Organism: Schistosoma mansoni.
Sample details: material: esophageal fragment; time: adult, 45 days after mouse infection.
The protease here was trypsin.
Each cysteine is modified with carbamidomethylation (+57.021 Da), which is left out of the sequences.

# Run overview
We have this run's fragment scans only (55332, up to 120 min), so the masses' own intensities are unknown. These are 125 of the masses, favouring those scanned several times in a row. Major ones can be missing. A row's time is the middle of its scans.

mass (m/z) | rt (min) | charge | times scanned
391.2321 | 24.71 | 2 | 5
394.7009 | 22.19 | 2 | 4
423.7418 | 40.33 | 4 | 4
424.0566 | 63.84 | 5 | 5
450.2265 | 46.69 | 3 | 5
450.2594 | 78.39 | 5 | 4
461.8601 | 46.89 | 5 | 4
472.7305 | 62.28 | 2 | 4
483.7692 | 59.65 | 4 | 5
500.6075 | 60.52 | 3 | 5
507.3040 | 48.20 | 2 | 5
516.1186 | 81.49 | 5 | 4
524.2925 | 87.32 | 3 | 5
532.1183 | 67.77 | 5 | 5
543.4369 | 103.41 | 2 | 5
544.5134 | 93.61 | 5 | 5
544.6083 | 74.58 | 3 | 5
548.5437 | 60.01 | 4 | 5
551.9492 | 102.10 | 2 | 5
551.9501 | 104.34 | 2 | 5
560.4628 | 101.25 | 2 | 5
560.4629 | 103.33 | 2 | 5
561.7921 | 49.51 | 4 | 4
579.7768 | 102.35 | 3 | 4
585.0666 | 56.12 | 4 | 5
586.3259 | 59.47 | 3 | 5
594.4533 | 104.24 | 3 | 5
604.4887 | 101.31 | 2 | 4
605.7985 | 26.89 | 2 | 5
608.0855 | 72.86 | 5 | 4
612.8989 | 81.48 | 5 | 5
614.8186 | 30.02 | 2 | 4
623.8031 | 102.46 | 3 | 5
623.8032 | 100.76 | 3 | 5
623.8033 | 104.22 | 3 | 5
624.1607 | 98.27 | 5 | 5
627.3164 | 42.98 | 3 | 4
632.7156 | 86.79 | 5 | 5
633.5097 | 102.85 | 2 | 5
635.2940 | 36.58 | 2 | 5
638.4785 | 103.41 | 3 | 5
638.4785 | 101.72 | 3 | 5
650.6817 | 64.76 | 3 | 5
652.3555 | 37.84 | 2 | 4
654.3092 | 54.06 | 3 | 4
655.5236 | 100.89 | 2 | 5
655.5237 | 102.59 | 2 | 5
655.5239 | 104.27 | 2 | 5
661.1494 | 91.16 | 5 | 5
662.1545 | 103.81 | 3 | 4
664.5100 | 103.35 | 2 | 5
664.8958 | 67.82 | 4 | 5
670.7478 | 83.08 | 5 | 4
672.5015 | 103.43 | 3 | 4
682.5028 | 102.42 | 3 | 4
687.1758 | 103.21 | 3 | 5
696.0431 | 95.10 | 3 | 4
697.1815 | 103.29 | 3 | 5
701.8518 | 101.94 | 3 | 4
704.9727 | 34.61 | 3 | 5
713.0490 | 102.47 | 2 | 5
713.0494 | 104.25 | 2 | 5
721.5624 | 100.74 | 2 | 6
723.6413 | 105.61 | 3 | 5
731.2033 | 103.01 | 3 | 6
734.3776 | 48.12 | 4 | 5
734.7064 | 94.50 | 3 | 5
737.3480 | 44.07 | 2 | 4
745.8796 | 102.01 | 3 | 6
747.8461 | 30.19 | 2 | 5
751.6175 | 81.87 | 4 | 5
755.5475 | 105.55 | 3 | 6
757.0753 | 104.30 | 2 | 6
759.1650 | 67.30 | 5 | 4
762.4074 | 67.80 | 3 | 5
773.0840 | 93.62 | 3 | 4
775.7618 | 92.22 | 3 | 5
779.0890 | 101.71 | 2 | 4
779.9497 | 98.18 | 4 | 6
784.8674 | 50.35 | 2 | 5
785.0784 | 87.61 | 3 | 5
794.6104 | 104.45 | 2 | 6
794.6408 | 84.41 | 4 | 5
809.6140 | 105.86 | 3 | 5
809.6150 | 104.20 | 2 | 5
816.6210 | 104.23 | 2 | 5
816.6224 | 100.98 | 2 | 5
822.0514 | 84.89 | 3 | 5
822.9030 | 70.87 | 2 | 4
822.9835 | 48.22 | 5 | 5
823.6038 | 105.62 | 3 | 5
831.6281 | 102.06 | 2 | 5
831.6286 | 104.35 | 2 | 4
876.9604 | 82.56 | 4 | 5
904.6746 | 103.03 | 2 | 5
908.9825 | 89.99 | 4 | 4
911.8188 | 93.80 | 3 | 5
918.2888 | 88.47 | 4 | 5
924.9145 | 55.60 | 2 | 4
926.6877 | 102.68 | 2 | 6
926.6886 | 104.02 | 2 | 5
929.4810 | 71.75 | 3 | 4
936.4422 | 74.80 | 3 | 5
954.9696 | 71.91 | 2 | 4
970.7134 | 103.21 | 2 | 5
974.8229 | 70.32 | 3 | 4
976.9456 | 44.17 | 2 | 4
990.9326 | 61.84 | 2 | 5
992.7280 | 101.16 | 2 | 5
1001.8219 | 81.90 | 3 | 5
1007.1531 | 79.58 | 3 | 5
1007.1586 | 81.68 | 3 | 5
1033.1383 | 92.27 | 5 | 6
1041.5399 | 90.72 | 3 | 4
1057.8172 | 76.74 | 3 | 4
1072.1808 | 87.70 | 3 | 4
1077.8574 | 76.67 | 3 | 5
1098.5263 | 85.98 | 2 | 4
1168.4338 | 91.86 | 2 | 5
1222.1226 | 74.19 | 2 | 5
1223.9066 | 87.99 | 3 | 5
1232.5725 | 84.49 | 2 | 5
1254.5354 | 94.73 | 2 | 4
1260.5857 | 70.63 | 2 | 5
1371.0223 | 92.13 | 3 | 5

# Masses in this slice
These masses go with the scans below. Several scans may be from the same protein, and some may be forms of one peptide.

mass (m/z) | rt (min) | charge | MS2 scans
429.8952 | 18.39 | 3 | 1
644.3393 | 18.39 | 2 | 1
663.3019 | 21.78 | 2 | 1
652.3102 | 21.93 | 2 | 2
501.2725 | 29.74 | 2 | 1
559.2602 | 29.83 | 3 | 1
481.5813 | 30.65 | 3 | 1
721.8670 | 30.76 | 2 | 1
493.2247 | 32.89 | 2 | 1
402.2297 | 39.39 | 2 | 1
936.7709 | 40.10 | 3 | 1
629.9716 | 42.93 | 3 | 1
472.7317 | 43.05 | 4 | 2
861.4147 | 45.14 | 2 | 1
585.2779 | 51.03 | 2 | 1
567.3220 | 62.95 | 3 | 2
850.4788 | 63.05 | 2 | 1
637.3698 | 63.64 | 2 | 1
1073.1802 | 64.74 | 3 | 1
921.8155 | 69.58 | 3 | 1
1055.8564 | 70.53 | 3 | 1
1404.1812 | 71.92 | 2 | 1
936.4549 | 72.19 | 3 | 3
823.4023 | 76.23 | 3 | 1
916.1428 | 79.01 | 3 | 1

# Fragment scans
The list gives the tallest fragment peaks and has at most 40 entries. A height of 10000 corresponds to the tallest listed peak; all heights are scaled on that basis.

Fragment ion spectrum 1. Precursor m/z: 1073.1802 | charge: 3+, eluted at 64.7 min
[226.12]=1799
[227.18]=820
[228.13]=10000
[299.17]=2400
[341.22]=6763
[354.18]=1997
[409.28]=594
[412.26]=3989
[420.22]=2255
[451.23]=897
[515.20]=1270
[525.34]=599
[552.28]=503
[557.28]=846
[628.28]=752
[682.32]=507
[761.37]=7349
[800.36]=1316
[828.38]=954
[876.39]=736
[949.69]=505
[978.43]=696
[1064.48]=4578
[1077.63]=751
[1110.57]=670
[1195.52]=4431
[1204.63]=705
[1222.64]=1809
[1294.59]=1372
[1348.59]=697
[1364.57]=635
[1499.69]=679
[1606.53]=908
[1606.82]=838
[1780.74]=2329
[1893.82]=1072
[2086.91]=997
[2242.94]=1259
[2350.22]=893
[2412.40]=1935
Leading candidate: LNLIAPGPAQSFDLNENEVMSTDGFHGTSR (confidence 0.90)
Protein: Protein kinase domain-containing protein (A0A3Q0KMT4)
Matched peaks: 420.22 (y4+), 557.28 (y5+ +H), 761.37 (y7+ +GF), 876.39 (y8+ +D), 1064.48 (y10+ +ST), 1195.52 (y11+ +M), 1294.59 (y12+ +V), 1780.74 (y16+), 1893.82 (y17+ +L), 2242.94 (y20+ +SFD), 228.13 (b2+ +LN), 341.22 (b3+ +L), 525.34 (b5+ +IA), 226.12 (internal-APG), 227.18 (internal-LI), 354.18 (internal-GPAQ), 412.26 (internal-NLIA), 451.23 (internal-PGPAQ)

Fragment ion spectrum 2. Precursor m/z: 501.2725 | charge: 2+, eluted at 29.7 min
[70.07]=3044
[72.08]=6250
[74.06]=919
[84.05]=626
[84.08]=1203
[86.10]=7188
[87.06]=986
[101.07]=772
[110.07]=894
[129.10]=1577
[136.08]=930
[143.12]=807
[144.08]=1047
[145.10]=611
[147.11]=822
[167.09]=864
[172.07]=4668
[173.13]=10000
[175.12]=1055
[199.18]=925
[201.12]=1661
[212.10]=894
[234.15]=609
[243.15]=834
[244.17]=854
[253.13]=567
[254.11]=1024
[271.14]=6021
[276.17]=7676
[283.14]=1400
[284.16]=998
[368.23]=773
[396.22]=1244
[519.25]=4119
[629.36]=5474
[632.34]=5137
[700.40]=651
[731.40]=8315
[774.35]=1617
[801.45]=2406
Leading candidate: NGVVLGADTR (confidence 0.99)
Protein: Proteasome subunit beta (G4VSW3)
Matched peaks: 175.12 (y1+ +R), 276.17 (y2+ +T), 519.25 (y5+ +GAD), 632.34 (y6+ +L), 731.40 (y7+ +V), 172.07 (b2+ +NG), 271.14 (b3+ +V), 253.13 (b3-H2O+), 254.11 (b3-NH3+), 87.06 (a1+), 144.08 (a2+), 243.15 (a3+), 72.08 (Imm-V), 74.06 (Imm-T), 86.10 (Imm-L/I)

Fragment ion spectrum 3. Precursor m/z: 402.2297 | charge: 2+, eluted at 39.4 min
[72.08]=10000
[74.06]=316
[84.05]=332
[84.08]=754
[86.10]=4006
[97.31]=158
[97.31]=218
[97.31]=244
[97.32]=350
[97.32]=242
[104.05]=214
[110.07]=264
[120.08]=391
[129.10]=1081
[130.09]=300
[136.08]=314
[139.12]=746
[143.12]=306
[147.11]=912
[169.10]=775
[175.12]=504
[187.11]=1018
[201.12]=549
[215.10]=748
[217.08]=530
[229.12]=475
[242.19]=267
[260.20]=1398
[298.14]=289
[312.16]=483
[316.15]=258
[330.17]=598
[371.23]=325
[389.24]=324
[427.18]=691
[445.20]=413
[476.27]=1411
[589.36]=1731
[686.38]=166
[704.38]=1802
Leading candidate: VDLSELK (confidence 0.95)
Protein: Protein kinase domain-containing protein (A0A3Q0KMT4)
Matched peaks: 147.11 (y1+ +K), 260.20 (y2+ +L), 389.24 (y3+ +E), 476.27 (y4+ +S), 589.36 (y5+ +L), 704.38 (y6+ +D), 215.10 (b2+ +VD), 129.10 (y1-H2O+), 130.09 (y1-NH3+), 242.19 (y2-H2O+), 371.23 (y3-H2O+), 686.38 (y6-H2O+), 187.11 (a2+), 201.12 (internal-LS), 217.08 (internal-SE), 229.12 (internal-DL), 298.14 (internal-DLS-H2O), 312.16 (internal-LSE-H2O), 316.15 (internal-DLS), 330.17 (internal-LSE), 445.20 (internal-DLSE), 72.08 (Imm-V), 84.05 (Imm-E-H2O), 84.08 (Imm-K-NH3), 86.10 (Imm-L/I)

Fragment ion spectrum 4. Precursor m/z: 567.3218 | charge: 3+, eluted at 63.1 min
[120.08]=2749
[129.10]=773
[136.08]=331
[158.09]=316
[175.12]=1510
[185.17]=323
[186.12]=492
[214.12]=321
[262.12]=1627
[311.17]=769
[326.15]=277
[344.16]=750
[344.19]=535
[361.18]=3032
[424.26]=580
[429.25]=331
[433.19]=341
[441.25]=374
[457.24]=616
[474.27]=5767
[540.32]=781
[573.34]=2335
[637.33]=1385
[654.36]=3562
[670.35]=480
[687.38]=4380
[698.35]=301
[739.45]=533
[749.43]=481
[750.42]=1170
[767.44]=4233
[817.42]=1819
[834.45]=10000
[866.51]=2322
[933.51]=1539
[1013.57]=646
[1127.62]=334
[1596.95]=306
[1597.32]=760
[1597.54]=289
Leading candidate: KTNPVNLVFNVIGER (confidence 0.99)
Protein: Ig domain-containing protein (C4Q5U5)
Matched peaks: 175.12 (y1+ +R), 361.18 (y3+ +GE), 474.27 (y4+ +I), 573.34 (y5+ +V), 687.38 (y6+ +N), 834.45 (y7+ +F), 933.51 (y8+ +V), 344.19 (b3+ +KTN), 441.25 (b4+ +P), 540.32 (b5+ +V), 654.36 (b6+ +N), 767.44 (b7+ +L), 866.51 (b8+ +V), 1013.57 (b9+ +F), 1127.62 (b10+ +N), 158.09 (y1-NH3+), 344.16 (y3-NH3+), 457.24 (y4-NH3+), 670.35 (y6-NH3+), 817.42 (y7-NH3+), 637.33 (b6-NH3+), 749.43 (b7-H2O+), 750.42 (b7-NH3+), 739.45 (a7+), 186.12 (internal-VN-CO), 214.12 (internal-VN), 262.12 (internal-FN), 311.17 (internal-NPV), 424.26 (internal-PVNL)

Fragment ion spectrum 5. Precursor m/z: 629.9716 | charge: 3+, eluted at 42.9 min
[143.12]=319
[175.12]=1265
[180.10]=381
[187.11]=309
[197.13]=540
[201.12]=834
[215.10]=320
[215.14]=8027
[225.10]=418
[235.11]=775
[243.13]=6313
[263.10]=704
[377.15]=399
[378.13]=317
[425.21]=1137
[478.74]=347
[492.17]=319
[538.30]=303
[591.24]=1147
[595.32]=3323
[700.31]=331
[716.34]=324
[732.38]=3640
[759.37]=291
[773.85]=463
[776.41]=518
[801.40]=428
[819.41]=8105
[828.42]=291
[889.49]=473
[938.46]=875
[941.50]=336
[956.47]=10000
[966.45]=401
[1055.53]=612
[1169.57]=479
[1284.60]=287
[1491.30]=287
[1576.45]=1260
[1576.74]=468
Leading candidate: LEVDFDNVHSHGISYR (confidence 0.99)
Protein: Ig domain-containing protein (C4Q5U5)
Matched peaks: 175.12 (y1+ +R), 425.21 (y3+ +SY), 538.30 (y4+ +I), 595.32 (y5+ +G), 732.38 (y6+ +H), 819.41 (y7+ +S), 956.47 (y8+ +H), 478.74 (y8++), 1055.53 (y9+ +V), 1284.60 (y11+ +DN), 716.34 (y12++ +F), 773.85 (y13++ +D), 243.13 (b2+ +LE), 801.40 (y7-H2O+), 938.46 (y8-H2O+), 215.14 (a2+), 187.11 (internal-VD-CO), 201.12 (internal-IS), 215.10 (internal-VD), 225.10 (internal-HS), 235.11 (internal-DF-CO), 263.10 (internal-DF), 377.15 (internal-FDN), 378.13 (internal-DFD), 492.17 (internal-DFDN)

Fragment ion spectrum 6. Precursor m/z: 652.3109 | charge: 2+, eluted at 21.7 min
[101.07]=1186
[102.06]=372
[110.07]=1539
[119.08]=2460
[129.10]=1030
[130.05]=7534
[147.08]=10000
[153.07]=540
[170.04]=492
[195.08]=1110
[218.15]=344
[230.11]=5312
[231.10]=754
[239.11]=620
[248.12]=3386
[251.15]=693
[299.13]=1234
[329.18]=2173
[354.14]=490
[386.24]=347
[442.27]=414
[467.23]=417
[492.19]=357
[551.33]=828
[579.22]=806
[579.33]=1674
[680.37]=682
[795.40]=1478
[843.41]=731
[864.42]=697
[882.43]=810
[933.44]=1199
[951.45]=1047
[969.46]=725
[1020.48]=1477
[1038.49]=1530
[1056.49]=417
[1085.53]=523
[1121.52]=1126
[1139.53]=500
Leading candidate: TQVLHTDSSSTQ (confidence 0.99)
Protein: Dynein light chain (G4V850)
Matched peaks: 147.08 (y1+ +Q), 248.12 (y2+ +T), 230.11 (b2+ +TQ), 329.18 (b3+ +V), 442.27 (b4+ +L), 579.33 (b5+ +H), 680.37 (b6+ +T), 795.40 (b7+ +D), 882.43 (b8+ +S), 969.46 (b9+ +S), 1056.49 (b10+ +S), 130.05 (y1-NH3+), 231.10 (y2-NH3+), 864.42 (b8-H2O+), 951.45 (b9-H2O+), 1038.49 (b10-H2O+), 1139.53 (b11-H2O+), 551.33 (a5+), 239.11 (internal-HT), 251.15 (internal-LH), 354.14 (internal-HTD), 467.23 (internal-LHTD), 101.07 (Imm-Q), 110.07 (Imm-H)

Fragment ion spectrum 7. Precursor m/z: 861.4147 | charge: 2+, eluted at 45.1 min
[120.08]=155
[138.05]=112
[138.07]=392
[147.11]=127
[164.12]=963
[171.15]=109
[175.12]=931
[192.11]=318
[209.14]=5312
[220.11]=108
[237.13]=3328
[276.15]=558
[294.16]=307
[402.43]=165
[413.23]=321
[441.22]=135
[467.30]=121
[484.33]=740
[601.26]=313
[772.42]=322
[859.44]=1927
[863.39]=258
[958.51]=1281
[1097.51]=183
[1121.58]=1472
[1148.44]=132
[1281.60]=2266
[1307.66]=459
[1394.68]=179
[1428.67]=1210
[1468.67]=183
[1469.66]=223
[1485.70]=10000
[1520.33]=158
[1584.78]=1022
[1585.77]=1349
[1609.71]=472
Leading candidate: HVGFCYVSCQPVIR (confidence 0.99)
Protein: Ig domain-containing protein (C4Q5U5)
Matched peaks: 175.12 (y1+ +R), 484.33 (y4+ +PVI), 772.42 (y6+ +CQ), 859.44 (y7+ +S), 958.51 (y8+ +V), 1121.58 (y9+ +Y), 1281.60 (y10+ +C), 1428.67 (y11+ +F), 1485.70 (y12+ +G), 1584.78 (y13+ +V), 237.13 (b2+ +HV), 294.16 (b3+ +G), 441.22 (b4+ +F), 601.26 (b5+ +C), 863.39 (b7+ +YV), 467.30 (y4-NH3+), 1468.67 (y12-NH3+), 276.15 (b3-H2O+), 209.14 (a2+), 413.23 (a4+), 120.08 (Imm-F), 1585.77 (y13+ M+1)

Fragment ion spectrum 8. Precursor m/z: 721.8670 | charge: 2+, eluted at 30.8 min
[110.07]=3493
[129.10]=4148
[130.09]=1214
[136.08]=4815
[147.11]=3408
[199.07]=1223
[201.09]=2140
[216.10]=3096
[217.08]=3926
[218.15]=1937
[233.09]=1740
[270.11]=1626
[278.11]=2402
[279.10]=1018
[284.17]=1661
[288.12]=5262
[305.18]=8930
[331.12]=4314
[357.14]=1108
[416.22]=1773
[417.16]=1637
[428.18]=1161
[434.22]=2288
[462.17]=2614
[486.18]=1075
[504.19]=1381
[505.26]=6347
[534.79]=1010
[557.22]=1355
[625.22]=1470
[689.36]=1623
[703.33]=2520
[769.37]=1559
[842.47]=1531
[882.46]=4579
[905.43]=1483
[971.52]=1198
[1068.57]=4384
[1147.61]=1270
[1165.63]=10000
Leading candidate: YNPPEGTTSVLHK (confidence 0.99)
Protein: Proteasome subunit beta (G4VSW3)
Matched peaks: 147.11 (y1+ +K), 284.17 (y2+ +H), 842.47 (y8+), 971.52 (y9+ +E), 1068.57 (y10+ +P), 534.79 (y10++), 1165.63 (y11+ +P), 278.11 (b2+ +YN), 129.10 (y1-H2O+), 130.09 (y1-NH3+), 1147.61 (y11-H2O+), 270.11 (internal-EGT-H2O), 288.12 (internal-EGT), 110.07 (Imm-H), 136.08 (Imm-Y)

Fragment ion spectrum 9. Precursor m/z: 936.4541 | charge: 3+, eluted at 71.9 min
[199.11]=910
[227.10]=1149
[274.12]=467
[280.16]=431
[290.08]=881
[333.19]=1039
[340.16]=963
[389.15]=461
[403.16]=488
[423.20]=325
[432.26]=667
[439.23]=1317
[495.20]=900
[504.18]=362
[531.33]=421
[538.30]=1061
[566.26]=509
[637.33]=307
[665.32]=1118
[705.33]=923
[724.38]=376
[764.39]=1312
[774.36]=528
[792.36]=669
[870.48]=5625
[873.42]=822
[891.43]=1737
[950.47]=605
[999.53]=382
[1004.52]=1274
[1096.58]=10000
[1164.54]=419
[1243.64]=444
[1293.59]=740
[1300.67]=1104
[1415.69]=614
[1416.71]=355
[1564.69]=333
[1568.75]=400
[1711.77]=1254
Leading candidate: GHEGNPLSVLCEVDGFPEPNQVVWK (confidence 0.99)
Protein: Ig domain-containing protein (C4Q5U5)
Matched peaks: 333.19 (y2+ +WK), 432.26 (y3+ +V), 531.33 (y4+ +V), 870.48 (y7+ +PNQ), 999.53 (y8+ +E), 1096.58 (y9+ +P), 1243.64 (y10+ +F), 1300.67 (y11+ +G), 1415.69 (y12+ +D), 495.20 (b5+), 705.33 (b7+ +PL), 792.36 (b8+ +S), 891.43 (b9+ +V), 1004.52 (b10+ +L), 1164.54 (b11+ +C), 1293.59 (b12+ +E), 1711.77 (b16+), 774.36 (b8-H2O+), 873.42 (b9-H2O+), 199.11 (internal-PE-CO), 227.10 (internal-PE), 274.12 (internal-LC), 290.08 (internal-CE), 340.16 (internal-PNQ), 389.15 (internal-CEV), 403.16 (internal-LCE), 439.23 (internal-PNQV), 504.18 (internal-CEVD), 538.30 (internal-PNQVV), 566.26 (internal-PEPNQ), 665.32 (internal-PEPNQV), 724.38 (internal-PNQVVW)

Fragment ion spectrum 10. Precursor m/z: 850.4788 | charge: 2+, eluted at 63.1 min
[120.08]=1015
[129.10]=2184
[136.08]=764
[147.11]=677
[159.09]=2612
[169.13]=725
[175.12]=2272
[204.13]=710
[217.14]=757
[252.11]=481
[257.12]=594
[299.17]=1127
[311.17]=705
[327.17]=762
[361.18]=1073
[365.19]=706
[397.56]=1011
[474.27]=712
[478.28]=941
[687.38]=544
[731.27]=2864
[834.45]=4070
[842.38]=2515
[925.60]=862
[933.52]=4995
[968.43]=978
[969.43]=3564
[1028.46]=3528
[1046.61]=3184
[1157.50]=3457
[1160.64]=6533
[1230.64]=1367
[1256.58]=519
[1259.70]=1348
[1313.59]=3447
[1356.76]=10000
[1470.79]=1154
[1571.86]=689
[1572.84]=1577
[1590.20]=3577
The same neutral mass as scan 4, in a different charge state and at about the same time. Shared peaks include that scan's y1+, y3+, y4+, y6+, y7+ and y8+.
Leading candidate: KTNPVNLVFNVIGER (confidence 0.99)
Protein: Ig domain-containing protein (C4Q5U5)
Matched peaks: 175.12 (y1+ +R), 361.18 (y3+ +GE), 474.27 (y4+ +I), 687.38 (y6+ +NV), 834.45 (y7+ +F), 933.52 (y8+ +V), 1046.61 (y9+ +L), 1160.64 (y10+ +N), 1259.70 (y11+ +V), 1356.76 (y12+ +P), 1470.79 (y13+ +N), 1571.86 (y14+ +T), 327.17 (b3-NH3+), 311.17 (internal-NPV), 120.08 (Imm-F)
Apparently also in the isolation window: NSWGVEWGENGYFR (2+, m/z 850.88): 842.38 (y7+), 1028.46 (y8+), 1157.50 (y9+), 1256.58 (y10+), 1313.59 (y11+)

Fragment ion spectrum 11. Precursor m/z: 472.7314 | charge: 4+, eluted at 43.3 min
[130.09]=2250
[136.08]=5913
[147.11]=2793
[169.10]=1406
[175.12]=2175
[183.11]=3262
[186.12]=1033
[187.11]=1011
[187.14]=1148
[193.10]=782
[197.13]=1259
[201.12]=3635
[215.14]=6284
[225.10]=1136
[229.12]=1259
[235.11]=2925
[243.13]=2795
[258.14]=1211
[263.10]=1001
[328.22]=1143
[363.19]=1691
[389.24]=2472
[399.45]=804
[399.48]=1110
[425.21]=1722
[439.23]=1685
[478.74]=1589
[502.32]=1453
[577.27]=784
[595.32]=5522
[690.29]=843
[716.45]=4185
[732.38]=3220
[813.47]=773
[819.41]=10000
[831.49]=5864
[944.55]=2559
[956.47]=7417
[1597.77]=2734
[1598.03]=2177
Same neutral mass as scan 5, at another charge and at about the same time. Shared peaks include that scan's b2+, y1+, y3+, y5+, y6+, y7+, y8+ and y8++.
Leading candidate: LEVDFDNVHSHGISYR (confidence 0.90)
Protein: Ig domain-containing protein (C4Q5U5)
Matched peaks: 175.12 (y1+ +R), 425.21 (y3+ +SY), 595.32 (y5+ +GI), 732.38 (y6+ +H), 819.41 (y7+ +S), 956.47 (y8+ +H), 478.74 (y8++), 243.13 (b2+ +LE), 215.14 (a2+), 183.11 (internal-IS-H2O), 201.12 (internal-IS), 225.10 (internal-HS), 229.12 (internal-EV), 235.11 (internal-DF-CO), 258.14 (internal-GIS), 263.10 (internal-DF), 136.08 (Imm-Y)

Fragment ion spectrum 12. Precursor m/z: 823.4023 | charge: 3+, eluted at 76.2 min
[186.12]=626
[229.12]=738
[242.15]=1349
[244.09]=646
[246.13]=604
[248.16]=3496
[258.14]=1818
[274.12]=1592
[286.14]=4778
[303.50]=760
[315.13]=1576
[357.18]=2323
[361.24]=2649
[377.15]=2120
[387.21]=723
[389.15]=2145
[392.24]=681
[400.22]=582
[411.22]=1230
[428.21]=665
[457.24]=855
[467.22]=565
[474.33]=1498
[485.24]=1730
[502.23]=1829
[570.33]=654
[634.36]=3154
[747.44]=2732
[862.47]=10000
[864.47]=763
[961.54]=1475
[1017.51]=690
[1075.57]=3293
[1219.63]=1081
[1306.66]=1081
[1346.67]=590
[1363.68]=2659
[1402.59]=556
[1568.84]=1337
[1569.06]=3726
Leading candidate: DGIAAGIFNDMGSGSNVDICIITK (confidence 0.99)
Protein: Proteasome subunit beta (G4VSW3)
Matched peaks: 248.16 (y2+ +TK), 361.24 (y3+ +I), 474.33 (y4+ +I), 634.36 (y5+ +C), 747.44 (y6+ +I), 862.47 (y7+ +D), 961.54 (y8+ +V), 1075.57 (y9+ +N), 1219.63 (y11+ +GS), 1306.66 (y12+ +S), 1363.68 (y13+ +G), 286.14 (b3+ +DGI), 357.18 (b4+ +A), 428.21 (b5+ +A), 485.24 (b6+ +G), 1346.67 (y13-NH3+), 467.22 (b6-H2O+), 258.14 (a3+), 400.22 (a5+), 457.24 (a6+), 229.12 (internal-DI), 242.15 (internal-GIA), 246.13 (internal-IC-CO), 274.12 (internal-IC), 377.15 (internal-FND), 387.21 (internal-ICI), 389.15 (internal-DIC), 502.23 (internal-DICI)

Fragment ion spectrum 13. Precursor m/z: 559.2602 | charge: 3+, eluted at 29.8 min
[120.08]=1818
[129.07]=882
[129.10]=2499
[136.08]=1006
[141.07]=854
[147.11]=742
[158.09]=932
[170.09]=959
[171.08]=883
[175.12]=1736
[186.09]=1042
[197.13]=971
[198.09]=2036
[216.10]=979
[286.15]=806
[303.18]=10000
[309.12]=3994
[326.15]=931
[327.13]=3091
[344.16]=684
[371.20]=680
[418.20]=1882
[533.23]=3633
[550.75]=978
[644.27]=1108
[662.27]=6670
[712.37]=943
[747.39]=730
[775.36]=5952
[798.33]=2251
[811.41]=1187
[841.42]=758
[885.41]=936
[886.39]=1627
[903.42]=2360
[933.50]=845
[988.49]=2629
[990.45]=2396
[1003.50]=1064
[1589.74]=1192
Leading candidate: ANSNDSVFENNISHK (confidence 0.90)
Protein: Putative syntaxin (A0A3Q0KTH8)
Matched peaks: 147.11 (y1+ +K), 371.20 (y3+ +SH), 712.37 (y6+ +NNI), 841.42 (y7+ +E), 988.49 (y8+ +F), 186.09 (b2+ +AN), 129.10 (y1-H2O+), 158.09 (a2+), 120.08 (Imm-F)

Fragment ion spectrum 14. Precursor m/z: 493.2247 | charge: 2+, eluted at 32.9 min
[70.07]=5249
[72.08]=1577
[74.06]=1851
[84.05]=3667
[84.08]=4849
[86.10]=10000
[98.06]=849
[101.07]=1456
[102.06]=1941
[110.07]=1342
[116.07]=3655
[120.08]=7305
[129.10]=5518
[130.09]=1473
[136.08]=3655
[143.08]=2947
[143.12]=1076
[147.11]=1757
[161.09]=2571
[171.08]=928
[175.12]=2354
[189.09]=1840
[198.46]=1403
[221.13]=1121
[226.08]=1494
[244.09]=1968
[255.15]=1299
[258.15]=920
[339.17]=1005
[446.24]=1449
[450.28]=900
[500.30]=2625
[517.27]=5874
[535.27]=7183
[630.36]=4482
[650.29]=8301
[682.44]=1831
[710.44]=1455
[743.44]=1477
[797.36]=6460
Leading candidate: STFDSCLR (confidence 0.99)
Protein: Nardilysin (M16 family) (A0A3Q0KQL3)
Matched peaks: 175.12 (y1+ +R), 535.27 (y4+ +SCL), 650.29 (y5+ +D), 797.36 (y6+ +F), 189.09 (b2+ +ST), 171.08 (b2-H2O+), 161.09 (a2+), 74.06 (Imm-T), 86.10 (Imm-L/I), 120.08 (Imm-F)
Apparently also in the isolation window: ENLLASSPR (2+, m/z 493.77): 244.09 (b2+), 446.24 (y4+), 517.27 (y5+), 630.36 (y6+), 743.44 (y7+)

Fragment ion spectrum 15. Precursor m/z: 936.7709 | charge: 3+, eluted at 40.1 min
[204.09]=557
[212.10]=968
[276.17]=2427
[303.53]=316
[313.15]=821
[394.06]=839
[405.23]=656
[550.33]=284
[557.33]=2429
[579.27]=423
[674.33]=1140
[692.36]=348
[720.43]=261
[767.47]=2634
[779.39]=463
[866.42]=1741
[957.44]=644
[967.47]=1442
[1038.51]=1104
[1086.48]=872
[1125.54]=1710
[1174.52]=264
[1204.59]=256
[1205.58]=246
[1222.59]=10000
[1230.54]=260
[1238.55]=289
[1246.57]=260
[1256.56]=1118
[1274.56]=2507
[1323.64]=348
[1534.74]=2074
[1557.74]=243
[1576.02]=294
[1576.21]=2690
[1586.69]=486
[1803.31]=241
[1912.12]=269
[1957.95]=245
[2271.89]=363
Leading candidate: GPLHPGDPADESTPNTPSATSSLTSDTR (confidence 0.99)
Protein: Putative cullin (A0A3Q0KPR6)
Matched peaks: 276.17 (y2+ +TR), 579.27 (y5+ +TSD), 692.36 (y6+ +L), 779.39 (y7+ +S), 866.42 (y8+ +S), 967.47 (y9+ +T), 1038.51 (y10+ +A), 1125.54 (y11+ +S), 1222.59 (y12+ +P), 1323.64 (y13+ +T), 1534.74 (y15+ +PN), 405.23 (b4+), 674.33 (b7+ +PGD), 957.44 (b10+ +PAD), 1086.48 (b11+ +E), 1274.56 (b13+ +ST), 1204.59 (y12-H2O+), 1205.58 (y12-NH3+), 1256.56 (b13-H2O+), 1246.57 (a13+), 212.10 (internal-PN), 313.15 (internal-TPN)

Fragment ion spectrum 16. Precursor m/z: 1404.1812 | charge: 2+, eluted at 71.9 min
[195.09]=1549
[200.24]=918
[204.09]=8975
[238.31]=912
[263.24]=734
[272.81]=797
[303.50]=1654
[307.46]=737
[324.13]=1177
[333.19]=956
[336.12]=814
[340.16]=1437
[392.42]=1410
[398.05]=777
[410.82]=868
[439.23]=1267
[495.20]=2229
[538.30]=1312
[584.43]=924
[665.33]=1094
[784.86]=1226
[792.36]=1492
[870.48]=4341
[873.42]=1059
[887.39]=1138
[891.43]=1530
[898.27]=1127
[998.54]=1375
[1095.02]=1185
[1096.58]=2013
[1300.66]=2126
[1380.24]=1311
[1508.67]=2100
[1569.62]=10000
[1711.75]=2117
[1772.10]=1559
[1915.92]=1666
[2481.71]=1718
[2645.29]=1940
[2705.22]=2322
The same neutral mass as scan 9, at another charge and at about the same time. The peaks in common include scan 9's b5+, b8+, b9+, b16+, y2+, y7+, y9+ and y11+.
Leading candidate: GHEGNPLSVLCEVDGFPEPNQVVWK (confidence 0.90)
Protein: Ig domain-containing protein (C4Q5U5)
Matched peaks: 333.19 (y2+ +WK), 870.48 (y7+), 1096.58 (y9+ +PE), 1300.66 (y11+ +GF), 195.09 (b2+ +GH), 324.13 (b3+ +E), 495.20 (b5+ +GN), 792.36 (b8+ +PLS), 891.43 (b9+ +V), 1711.75 (b16+), 873.42 (b9-H2O+), 340.16 (internal-PNQ), 439.23 (internal-PNQV)

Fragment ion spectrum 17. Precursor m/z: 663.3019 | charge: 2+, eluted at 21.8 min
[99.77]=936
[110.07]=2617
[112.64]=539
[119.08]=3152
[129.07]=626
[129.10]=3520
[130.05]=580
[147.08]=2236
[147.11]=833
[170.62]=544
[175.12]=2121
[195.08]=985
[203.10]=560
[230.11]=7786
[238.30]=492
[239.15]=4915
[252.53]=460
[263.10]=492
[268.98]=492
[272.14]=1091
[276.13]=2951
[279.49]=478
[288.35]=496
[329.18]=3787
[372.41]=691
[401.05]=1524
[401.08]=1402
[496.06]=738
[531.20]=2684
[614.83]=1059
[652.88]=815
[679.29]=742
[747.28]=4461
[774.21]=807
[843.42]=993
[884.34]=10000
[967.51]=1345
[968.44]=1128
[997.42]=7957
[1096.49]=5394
Leading candidate: TQVLHTDSSSTQ with a sodium ion in place of a proton (+21.982 Da) (unlocalised) (confidence 0.40)
Protein: Dynein light chain (G4V850), if the peptide is right
Matched peaks: 147.08 (y1+ +Q), 747.28 (y7+), 884.34 (y8+ +H), 997.42 (y9+ +L), 1096.49 (y10+ +V), 230.11 (b2+ +TQ), 329.18 (b3+ +V), 129.07 (y1-H2O+), 130.05 (y1-NH3+), 110.07 (Imm-H)

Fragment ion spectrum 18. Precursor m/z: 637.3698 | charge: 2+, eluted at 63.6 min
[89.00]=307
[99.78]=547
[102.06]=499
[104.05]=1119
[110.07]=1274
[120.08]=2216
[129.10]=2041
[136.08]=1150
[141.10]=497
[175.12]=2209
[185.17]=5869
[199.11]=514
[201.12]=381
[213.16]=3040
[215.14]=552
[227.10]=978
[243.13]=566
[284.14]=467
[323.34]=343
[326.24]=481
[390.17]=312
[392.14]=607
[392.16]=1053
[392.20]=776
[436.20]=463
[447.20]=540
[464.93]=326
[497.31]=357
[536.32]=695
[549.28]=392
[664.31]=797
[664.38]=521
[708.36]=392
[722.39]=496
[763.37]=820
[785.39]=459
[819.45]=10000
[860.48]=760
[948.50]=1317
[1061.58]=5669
Leading candidate: VILEPWYVVR (confidence 0.99)
Protein: Protein FAM91A1 (A0A3Q0KLM2)
Matched peaks: 175.12 (y1+ +R), 536.32 (y4+ +YVV), 722.39 (y5+ +W), 819.45 (y6+ +P), 948.50 (y7+ +E), 1061.58 (y8+ +L), 213.16 (b2+ +VI), 326.24 (b3+ +L), 185.17 (a2+), 199.11 (internal-EP-CO), 215.14 (internal-LE-CO), 227.10 (internal-EP), 243.13 (internal-LE), 284.14 (internal-PW), 447.20 (internal-PWY), 102.06 (Imm-E), 136.08 (Imm-Y)

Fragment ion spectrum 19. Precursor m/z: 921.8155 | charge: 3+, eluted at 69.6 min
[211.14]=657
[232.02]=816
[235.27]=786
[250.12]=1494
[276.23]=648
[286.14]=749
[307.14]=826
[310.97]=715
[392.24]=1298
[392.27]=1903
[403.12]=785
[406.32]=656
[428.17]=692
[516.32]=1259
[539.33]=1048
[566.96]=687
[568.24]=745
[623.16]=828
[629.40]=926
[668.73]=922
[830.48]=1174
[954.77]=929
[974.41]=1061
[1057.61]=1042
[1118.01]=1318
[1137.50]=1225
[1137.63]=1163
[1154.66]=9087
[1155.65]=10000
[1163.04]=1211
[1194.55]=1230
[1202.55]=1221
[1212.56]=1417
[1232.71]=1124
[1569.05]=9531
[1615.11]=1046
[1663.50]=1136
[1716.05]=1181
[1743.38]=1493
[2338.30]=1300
Leading candidate: QGNDGLDGLGNLGPSTLPINSNLGLAQK (confidence 0.60)
Protein: Putative syntaxin (A0A3Q0KTH8), if the peptide is right
Matched peaks: 516.32 (y5+), 629.40 (y6+ +L), 830.48 (y8+ +SN), 1057.61 (y10+ +IN), 1154.66 (y11+ +P), 1137.63 (y11-NH3+), 568.24 (b6-NH3+), 1194.55 (b13-NH3+), 286.14 (internal-DGL)

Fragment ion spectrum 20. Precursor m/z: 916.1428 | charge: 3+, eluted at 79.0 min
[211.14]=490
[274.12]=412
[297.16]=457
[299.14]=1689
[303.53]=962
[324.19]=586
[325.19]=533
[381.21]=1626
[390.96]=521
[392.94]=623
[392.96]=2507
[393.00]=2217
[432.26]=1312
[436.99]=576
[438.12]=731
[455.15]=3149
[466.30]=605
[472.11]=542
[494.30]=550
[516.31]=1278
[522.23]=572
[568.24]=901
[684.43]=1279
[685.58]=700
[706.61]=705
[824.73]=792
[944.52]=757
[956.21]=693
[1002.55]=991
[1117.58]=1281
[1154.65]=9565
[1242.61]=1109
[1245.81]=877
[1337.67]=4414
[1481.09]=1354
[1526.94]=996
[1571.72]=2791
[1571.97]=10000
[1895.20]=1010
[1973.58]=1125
Leading candidate: (-17.03)-QGNDGLDGLGNLGPSTLPINSNLGLAQK (confidence 0.60)
Protein: Putative syntaxin (A0A3Q0KTH8), if the peptide is right
Matched peaks: 516.31 (y5+), 944.52 (y9+), 1154.65 (y11+ +PI), 455.15 (b5+), 568.24 (b6+ +L), 438.12 (b5-NH3+), 325.19 (internal-PIN)

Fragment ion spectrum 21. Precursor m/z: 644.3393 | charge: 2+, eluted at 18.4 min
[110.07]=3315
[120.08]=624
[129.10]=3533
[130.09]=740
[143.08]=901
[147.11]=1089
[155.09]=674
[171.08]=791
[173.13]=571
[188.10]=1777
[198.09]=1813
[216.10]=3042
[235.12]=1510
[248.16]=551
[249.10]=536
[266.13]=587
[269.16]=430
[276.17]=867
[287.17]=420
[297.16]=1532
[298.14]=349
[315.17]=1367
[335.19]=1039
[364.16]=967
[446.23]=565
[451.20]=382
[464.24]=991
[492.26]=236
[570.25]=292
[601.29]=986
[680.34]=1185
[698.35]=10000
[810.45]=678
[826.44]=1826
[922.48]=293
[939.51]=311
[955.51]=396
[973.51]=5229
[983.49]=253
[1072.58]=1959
Leading candidate: NTVFKPHESTK (confidence 0.99)
Protein: Ig domain-containing protein (C4Q5U5)
Matched peaks: 147.11 (y1+ +K), 248.16 (y2+ +T), 335.19 (y3+ +S), 464.24 (y4+ +E), 601.29 (y5+ +H), 698.35 (y6+ +P), 826.44 (y7+ +K), 973.51 (y8+ +F), 1072.58 (y9+ +V), 216.10 (b2+ +NT), 315.17 (b3+ +V), 129.10 (y1-H2O+), 130.09 (y1-NH3+), 446.23 (y4-H2O+), 680.34 (y6-H2O+), 955.51 (y8-H2O+), 198.09 (b2-H2O+), 297.16 (b3-H2O+), 298.14 (b3-NH3+), 188.10 (a2+), 287.17 (a3+), 235.12 (internal-PH), 276.17 (internal-FK), 364.16 (internal-PHE), 451.20 (internal-PHES), 492.26 (internal-KPHE), 110.07 (Imm-H), 120.08 (Imm-F)

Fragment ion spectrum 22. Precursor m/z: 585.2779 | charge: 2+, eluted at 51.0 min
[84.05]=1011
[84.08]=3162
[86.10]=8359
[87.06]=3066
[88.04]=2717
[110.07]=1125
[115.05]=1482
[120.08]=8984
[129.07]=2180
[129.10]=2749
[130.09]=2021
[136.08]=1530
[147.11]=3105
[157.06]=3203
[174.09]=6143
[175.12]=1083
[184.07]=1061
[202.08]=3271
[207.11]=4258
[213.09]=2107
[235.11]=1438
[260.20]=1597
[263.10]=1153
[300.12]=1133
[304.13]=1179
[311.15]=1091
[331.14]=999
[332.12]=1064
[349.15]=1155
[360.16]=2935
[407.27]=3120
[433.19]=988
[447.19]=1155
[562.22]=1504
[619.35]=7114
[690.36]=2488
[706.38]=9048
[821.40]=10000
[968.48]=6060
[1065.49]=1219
Leading candidate: NSFDSPDFLK (confidence 0.99)
Protein: Nardilysin (M16 family) (A0A3Q0KQL3)
Matched peaks: 147.11 (y1+ +K), 260.20 (y2+ +L), 407.27 (y3+ +F), 619.35 (y5+ +PD), 706.38 (y6+ +S), 821.40 (y7+ +D), 968.48 (y8+ +F), 202.08 (b2+ +NS), 349.15 (b3+ +F), 129.10 (y1-H2O+), 130.09 (y1-NH3+), 184.07 (b2-H2O+), 331.14 (b3-H2O+), 332.12 (b3-NH3+), 87.06 (a1+), 174.09 (a2+), 207.11 (internal-SF-CO), 213.09 (internal-PD), 235.11 (internal-SF), 263.10 (internal-FD), 300.12 (internal-DSP), 360.16 (internal-PDF), 447.19 (internal-FDSP), 84.08 (Imm-K-NH3), 86.10 (Imm-L/I), 88.04 (Imm-D), 120.08 (Imm-F)

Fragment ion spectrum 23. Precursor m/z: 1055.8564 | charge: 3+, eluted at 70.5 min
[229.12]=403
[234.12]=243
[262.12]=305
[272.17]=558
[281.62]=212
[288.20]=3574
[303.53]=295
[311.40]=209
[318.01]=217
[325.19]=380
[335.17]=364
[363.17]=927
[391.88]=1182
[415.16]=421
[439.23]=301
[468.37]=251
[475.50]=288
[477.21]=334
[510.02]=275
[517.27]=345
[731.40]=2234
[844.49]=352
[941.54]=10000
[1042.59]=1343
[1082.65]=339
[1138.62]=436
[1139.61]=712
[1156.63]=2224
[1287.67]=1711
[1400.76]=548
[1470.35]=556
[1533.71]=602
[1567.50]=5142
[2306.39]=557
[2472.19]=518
Leading candidate: TNFNPNLNSYLKDEDLMNTPITLNDLR (confidence 0.90)
Protein: Nardilysin (M16 family) (A0A3Q0KQL3)
Matched peaks: 288.20 (y2+ +LR), 517.27 (y4+ +ND), 731.40 (y6+ +TL), 844.49 (y7+ +I), 941.54 (y8+ +P), 1042.59 (y9+ +T), 1156.63 (y10+ +N), 1287.67 (y11+ +M), 1400.76 (y12+ +L), 363.17 (b3+ +TNF), 477.21 (b4+ +N), 1138.62 (y10-H2O+), 1139.61 (y10-NH3+), 335.17 (a3+), 229.12 (internal-DL), 234.12 (internal-NF-CO), 262.12 (internal-NF), 325.19 (internal-PNL), 439.23 (internal-NPNL)

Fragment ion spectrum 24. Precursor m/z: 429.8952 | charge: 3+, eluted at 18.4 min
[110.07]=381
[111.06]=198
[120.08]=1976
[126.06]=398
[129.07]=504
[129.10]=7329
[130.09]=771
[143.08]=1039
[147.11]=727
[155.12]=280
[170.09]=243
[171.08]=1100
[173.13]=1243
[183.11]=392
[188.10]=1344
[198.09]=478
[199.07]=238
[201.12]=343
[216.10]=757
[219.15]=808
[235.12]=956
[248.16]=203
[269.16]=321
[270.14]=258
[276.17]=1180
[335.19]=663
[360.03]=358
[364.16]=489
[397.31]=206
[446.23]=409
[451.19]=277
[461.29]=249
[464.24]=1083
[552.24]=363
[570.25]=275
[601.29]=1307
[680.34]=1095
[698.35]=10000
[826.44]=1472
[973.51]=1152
The same neutral mass as scan 21, in a different charge state and at about the same time. Recurring here: that scan's y1+, y2+, y3+, y4+, y5+, y6+, y7+ and y8+.
Leading candidate: NTVFKPHESTK (confidence 0.99)
Protein: Ig domain-containing protein (C4Q5U5)
Matched peaks: 147.11 (y1+ +K), 248.16 (y2+ +T), 335.19 (y3+ +S), 464.24 (y4+ +E), 601.29 (y5+ +H), 698.35 (y6+ +P), 826.44 (y7+ +K), 973.51 (y8+ +F), 216.10 (b2+ +NT), 129.10 (y1-H2O+), 130.09 (y1-NH3+), 446.23 (y4-H2O+), 680.34 (y6-H2O+), 198.09 (b2-H2O+), 199.07 (b2-NH3+), 188.10 (a2+), 173.13 (internal-TV-CO), 183.11 (internal-TV-H2O), 201.12 (internal-TV), 235.12 (internal-PH), 276.17 (internal-FK), 364.16 (internal-PHE), 451.19 (internal-PHES), 552.24 (internal-PHEST), 110.07 (Imm-H), 120.08 (Imm-F)

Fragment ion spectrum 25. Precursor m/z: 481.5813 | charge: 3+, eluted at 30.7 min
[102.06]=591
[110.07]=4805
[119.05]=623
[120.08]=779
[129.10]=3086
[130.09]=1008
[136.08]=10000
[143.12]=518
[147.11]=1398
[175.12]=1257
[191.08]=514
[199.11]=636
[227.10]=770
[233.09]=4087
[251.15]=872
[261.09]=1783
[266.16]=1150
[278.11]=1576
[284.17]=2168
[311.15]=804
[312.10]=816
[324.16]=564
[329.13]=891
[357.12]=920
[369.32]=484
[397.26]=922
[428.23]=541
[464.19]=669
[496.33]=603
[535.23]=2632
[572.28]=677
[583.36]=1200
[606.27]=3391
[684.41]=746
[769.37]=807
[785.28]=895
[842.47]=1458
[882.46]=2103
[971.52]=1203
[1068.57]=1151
The same neutral mass as scan 8, in a different charge state and at about the same time. Recurring here: that scan's b2+, y1+, y2+, y8+, y9+ and y10+.
Leading candidate: YNPPEGTTSVLHK (confidence 0.99)
Protein: Proteasome subunit beta (G4VSW3)
Matched peaks: 147.11 (y1+ +K), 284.17 (y2+ +H), 397.26 (y3+ +L), 496.33 (y4+ +V), 583.36 (y5+ +S), 684.41 (y6+ +T), 842.47 (y8+ +GT), 971.52 (y9+ +E), 1068.57 (y10+ +P), 278.11 (b2+ +YN), 129.10 (y1-H2O+), 130.09 (y1-NH3+), 266.16 (y2-H2O+), 261.09 (b2-NH3+), 199.11 (internal-PE-CO), 227.10 (internal-PE), 251.15 (internal-LH), 324.16 (internal-PPE), 102.06 (Imm-E), 110.07 (Imm-H), 136.08 (Imm-Y)

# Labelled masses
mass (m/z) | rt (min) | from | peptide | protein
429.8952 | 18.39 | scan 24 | NTVFKPHESTK | Ig domain-containing protein (C4Q5U5)
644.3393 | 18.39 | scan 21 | NTVFKPHESTK | Ig domain-containing protein (C4Q5U5)
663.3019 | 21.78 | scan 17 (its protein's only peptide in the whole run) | TQVLHTDSSSTQ plus a sodium ion in place of a proton (+21.982 Da), site not determined (only a guess) | Dynein light chain (G4V850), if the peptide is right (rests on one peptide)
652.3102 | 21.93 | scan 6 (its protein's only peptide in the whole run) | TQVLHTDSSSTQ | Dynein light chain (G4V850) (rests on one peptide)
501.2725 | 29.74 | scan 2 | NGVVLGADTR | Proteasome subunit beta (G4VSW3)
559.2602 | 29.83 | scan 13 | ANSNDSVFENNISHK | Putative syntaxin (A0A3Q0KTH8)
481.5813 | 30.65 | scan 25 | YNPPEGTTSVLHK | Proteasome subunit beta (G4VSW3)
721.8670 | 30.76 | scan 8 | YNPPEGTTSVLHK | Proteasome subunit beta (G4VSW3)
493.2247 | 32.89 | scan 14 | STFDSCLR | Nardilysin (M16 family) (A0A3Q0KQL3)
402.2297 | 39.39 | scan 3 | VDLSELK | Protein kinase domain-containing protein (A0A3Q0KMT4)
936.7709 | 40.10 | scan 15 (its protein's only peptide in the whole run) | GPLHPGDPADESTPNTPSATSSLTSDTR | Putative cullin (A0A3Q0KPR6) (rests on one peptide)
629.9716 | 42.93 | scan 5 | LEVDFDNVHSHGISYR | Ig domain-containing protein (C4Q5U5)
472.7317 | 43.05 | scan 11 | LEVDFDNVHSHGISYR | Ig domain-containing protein (C4Q5U5)
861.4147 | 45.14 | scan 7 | HVGFCYVSCQPVIR | Ig domain-containing protein (C4Q5U5)
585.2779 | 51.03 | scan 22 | NSFDSPDFLK | Nardilysin (M16 family) (A0A3Q0KQL3)
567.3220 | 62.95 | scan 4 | KTNPVNLVFNVIGER | Ig domain-containing protein (C4Q5U5)
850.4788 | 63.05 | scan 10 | KTNPVNLVFNVIGER | Ig domain-containing protein (C4Q5U5)
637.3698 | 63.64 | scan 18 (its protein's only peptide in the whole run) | VILEPWYVVR | Protein FAM91A1 (A0A3Q0KLM2) (rests on one peptide)
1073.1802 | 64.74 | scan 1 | LNLIAPGPAQSFDLNENEVMSTDGFHGTSR | Protein kinase domain-containing protein (A0A3Q0KMT4)
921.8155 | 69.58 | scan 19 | QGNDGLDGLGNLGPSTLPINSNLGLAQK (uncertain) | Putative syntaxin (A0A3Q0KTH8), if the peptide is right
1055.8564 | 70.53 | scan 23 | TNFNPNLNSYLKDEDLMNTPITLNDLR | Nardilysin (M16 family) (A0A3Q0KQL3)
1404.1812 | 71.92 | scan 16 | GHEGNPLSVLCEVDGFPEPNQVVWK | Ig domain-containing protein (C4Q5U5)
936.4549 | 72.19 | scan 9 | GHEGNPLSVLCEVDGFPEPNQVVWK | Ig domain-containing protein (C4Q5U5)
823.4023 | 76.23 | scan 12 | DGIAAGIFNDMGSGSNVDICIITK | Proteasome subunit beta (G4VSW3)
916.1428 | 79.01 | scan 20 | (-17.03)-QGNDGLDGLGNLGPSTLPINSNLGLAQK (uncertain) | Putative syntaxin (A0A3Q0KTH8), if the peptide is right

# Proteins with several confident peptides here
- Scans 1 and 3: 2 peptides of Protein kinase domain-containing protein (A0A3Q0KMT4). These scans cover residues 223-252 and 265-271 of its 537 residues.
- Scans 2, 8, 12 and 25: 3 peptides of Proteasome subunit beta (G4VSW3). These scans cover residues 48-57, 195-218 and 240-252 of its 281 residues.
- Scans 4, 5, 7, 9, 10, 11, 16, 21 and 24: 5 peptides of Ig domain-containing protein (C4Q5U5). These scans cover residues 27-42, 48-62, 129-142, 150-174 and 193-203 of its 291 residues.
- Scans 14, 22 and 23: 3 peptides of Nardilysin (M16 family) (A0A3Q0KQL3). These scans cover residues 260-269, 406-413 and 989-1015 of its 1039 residues.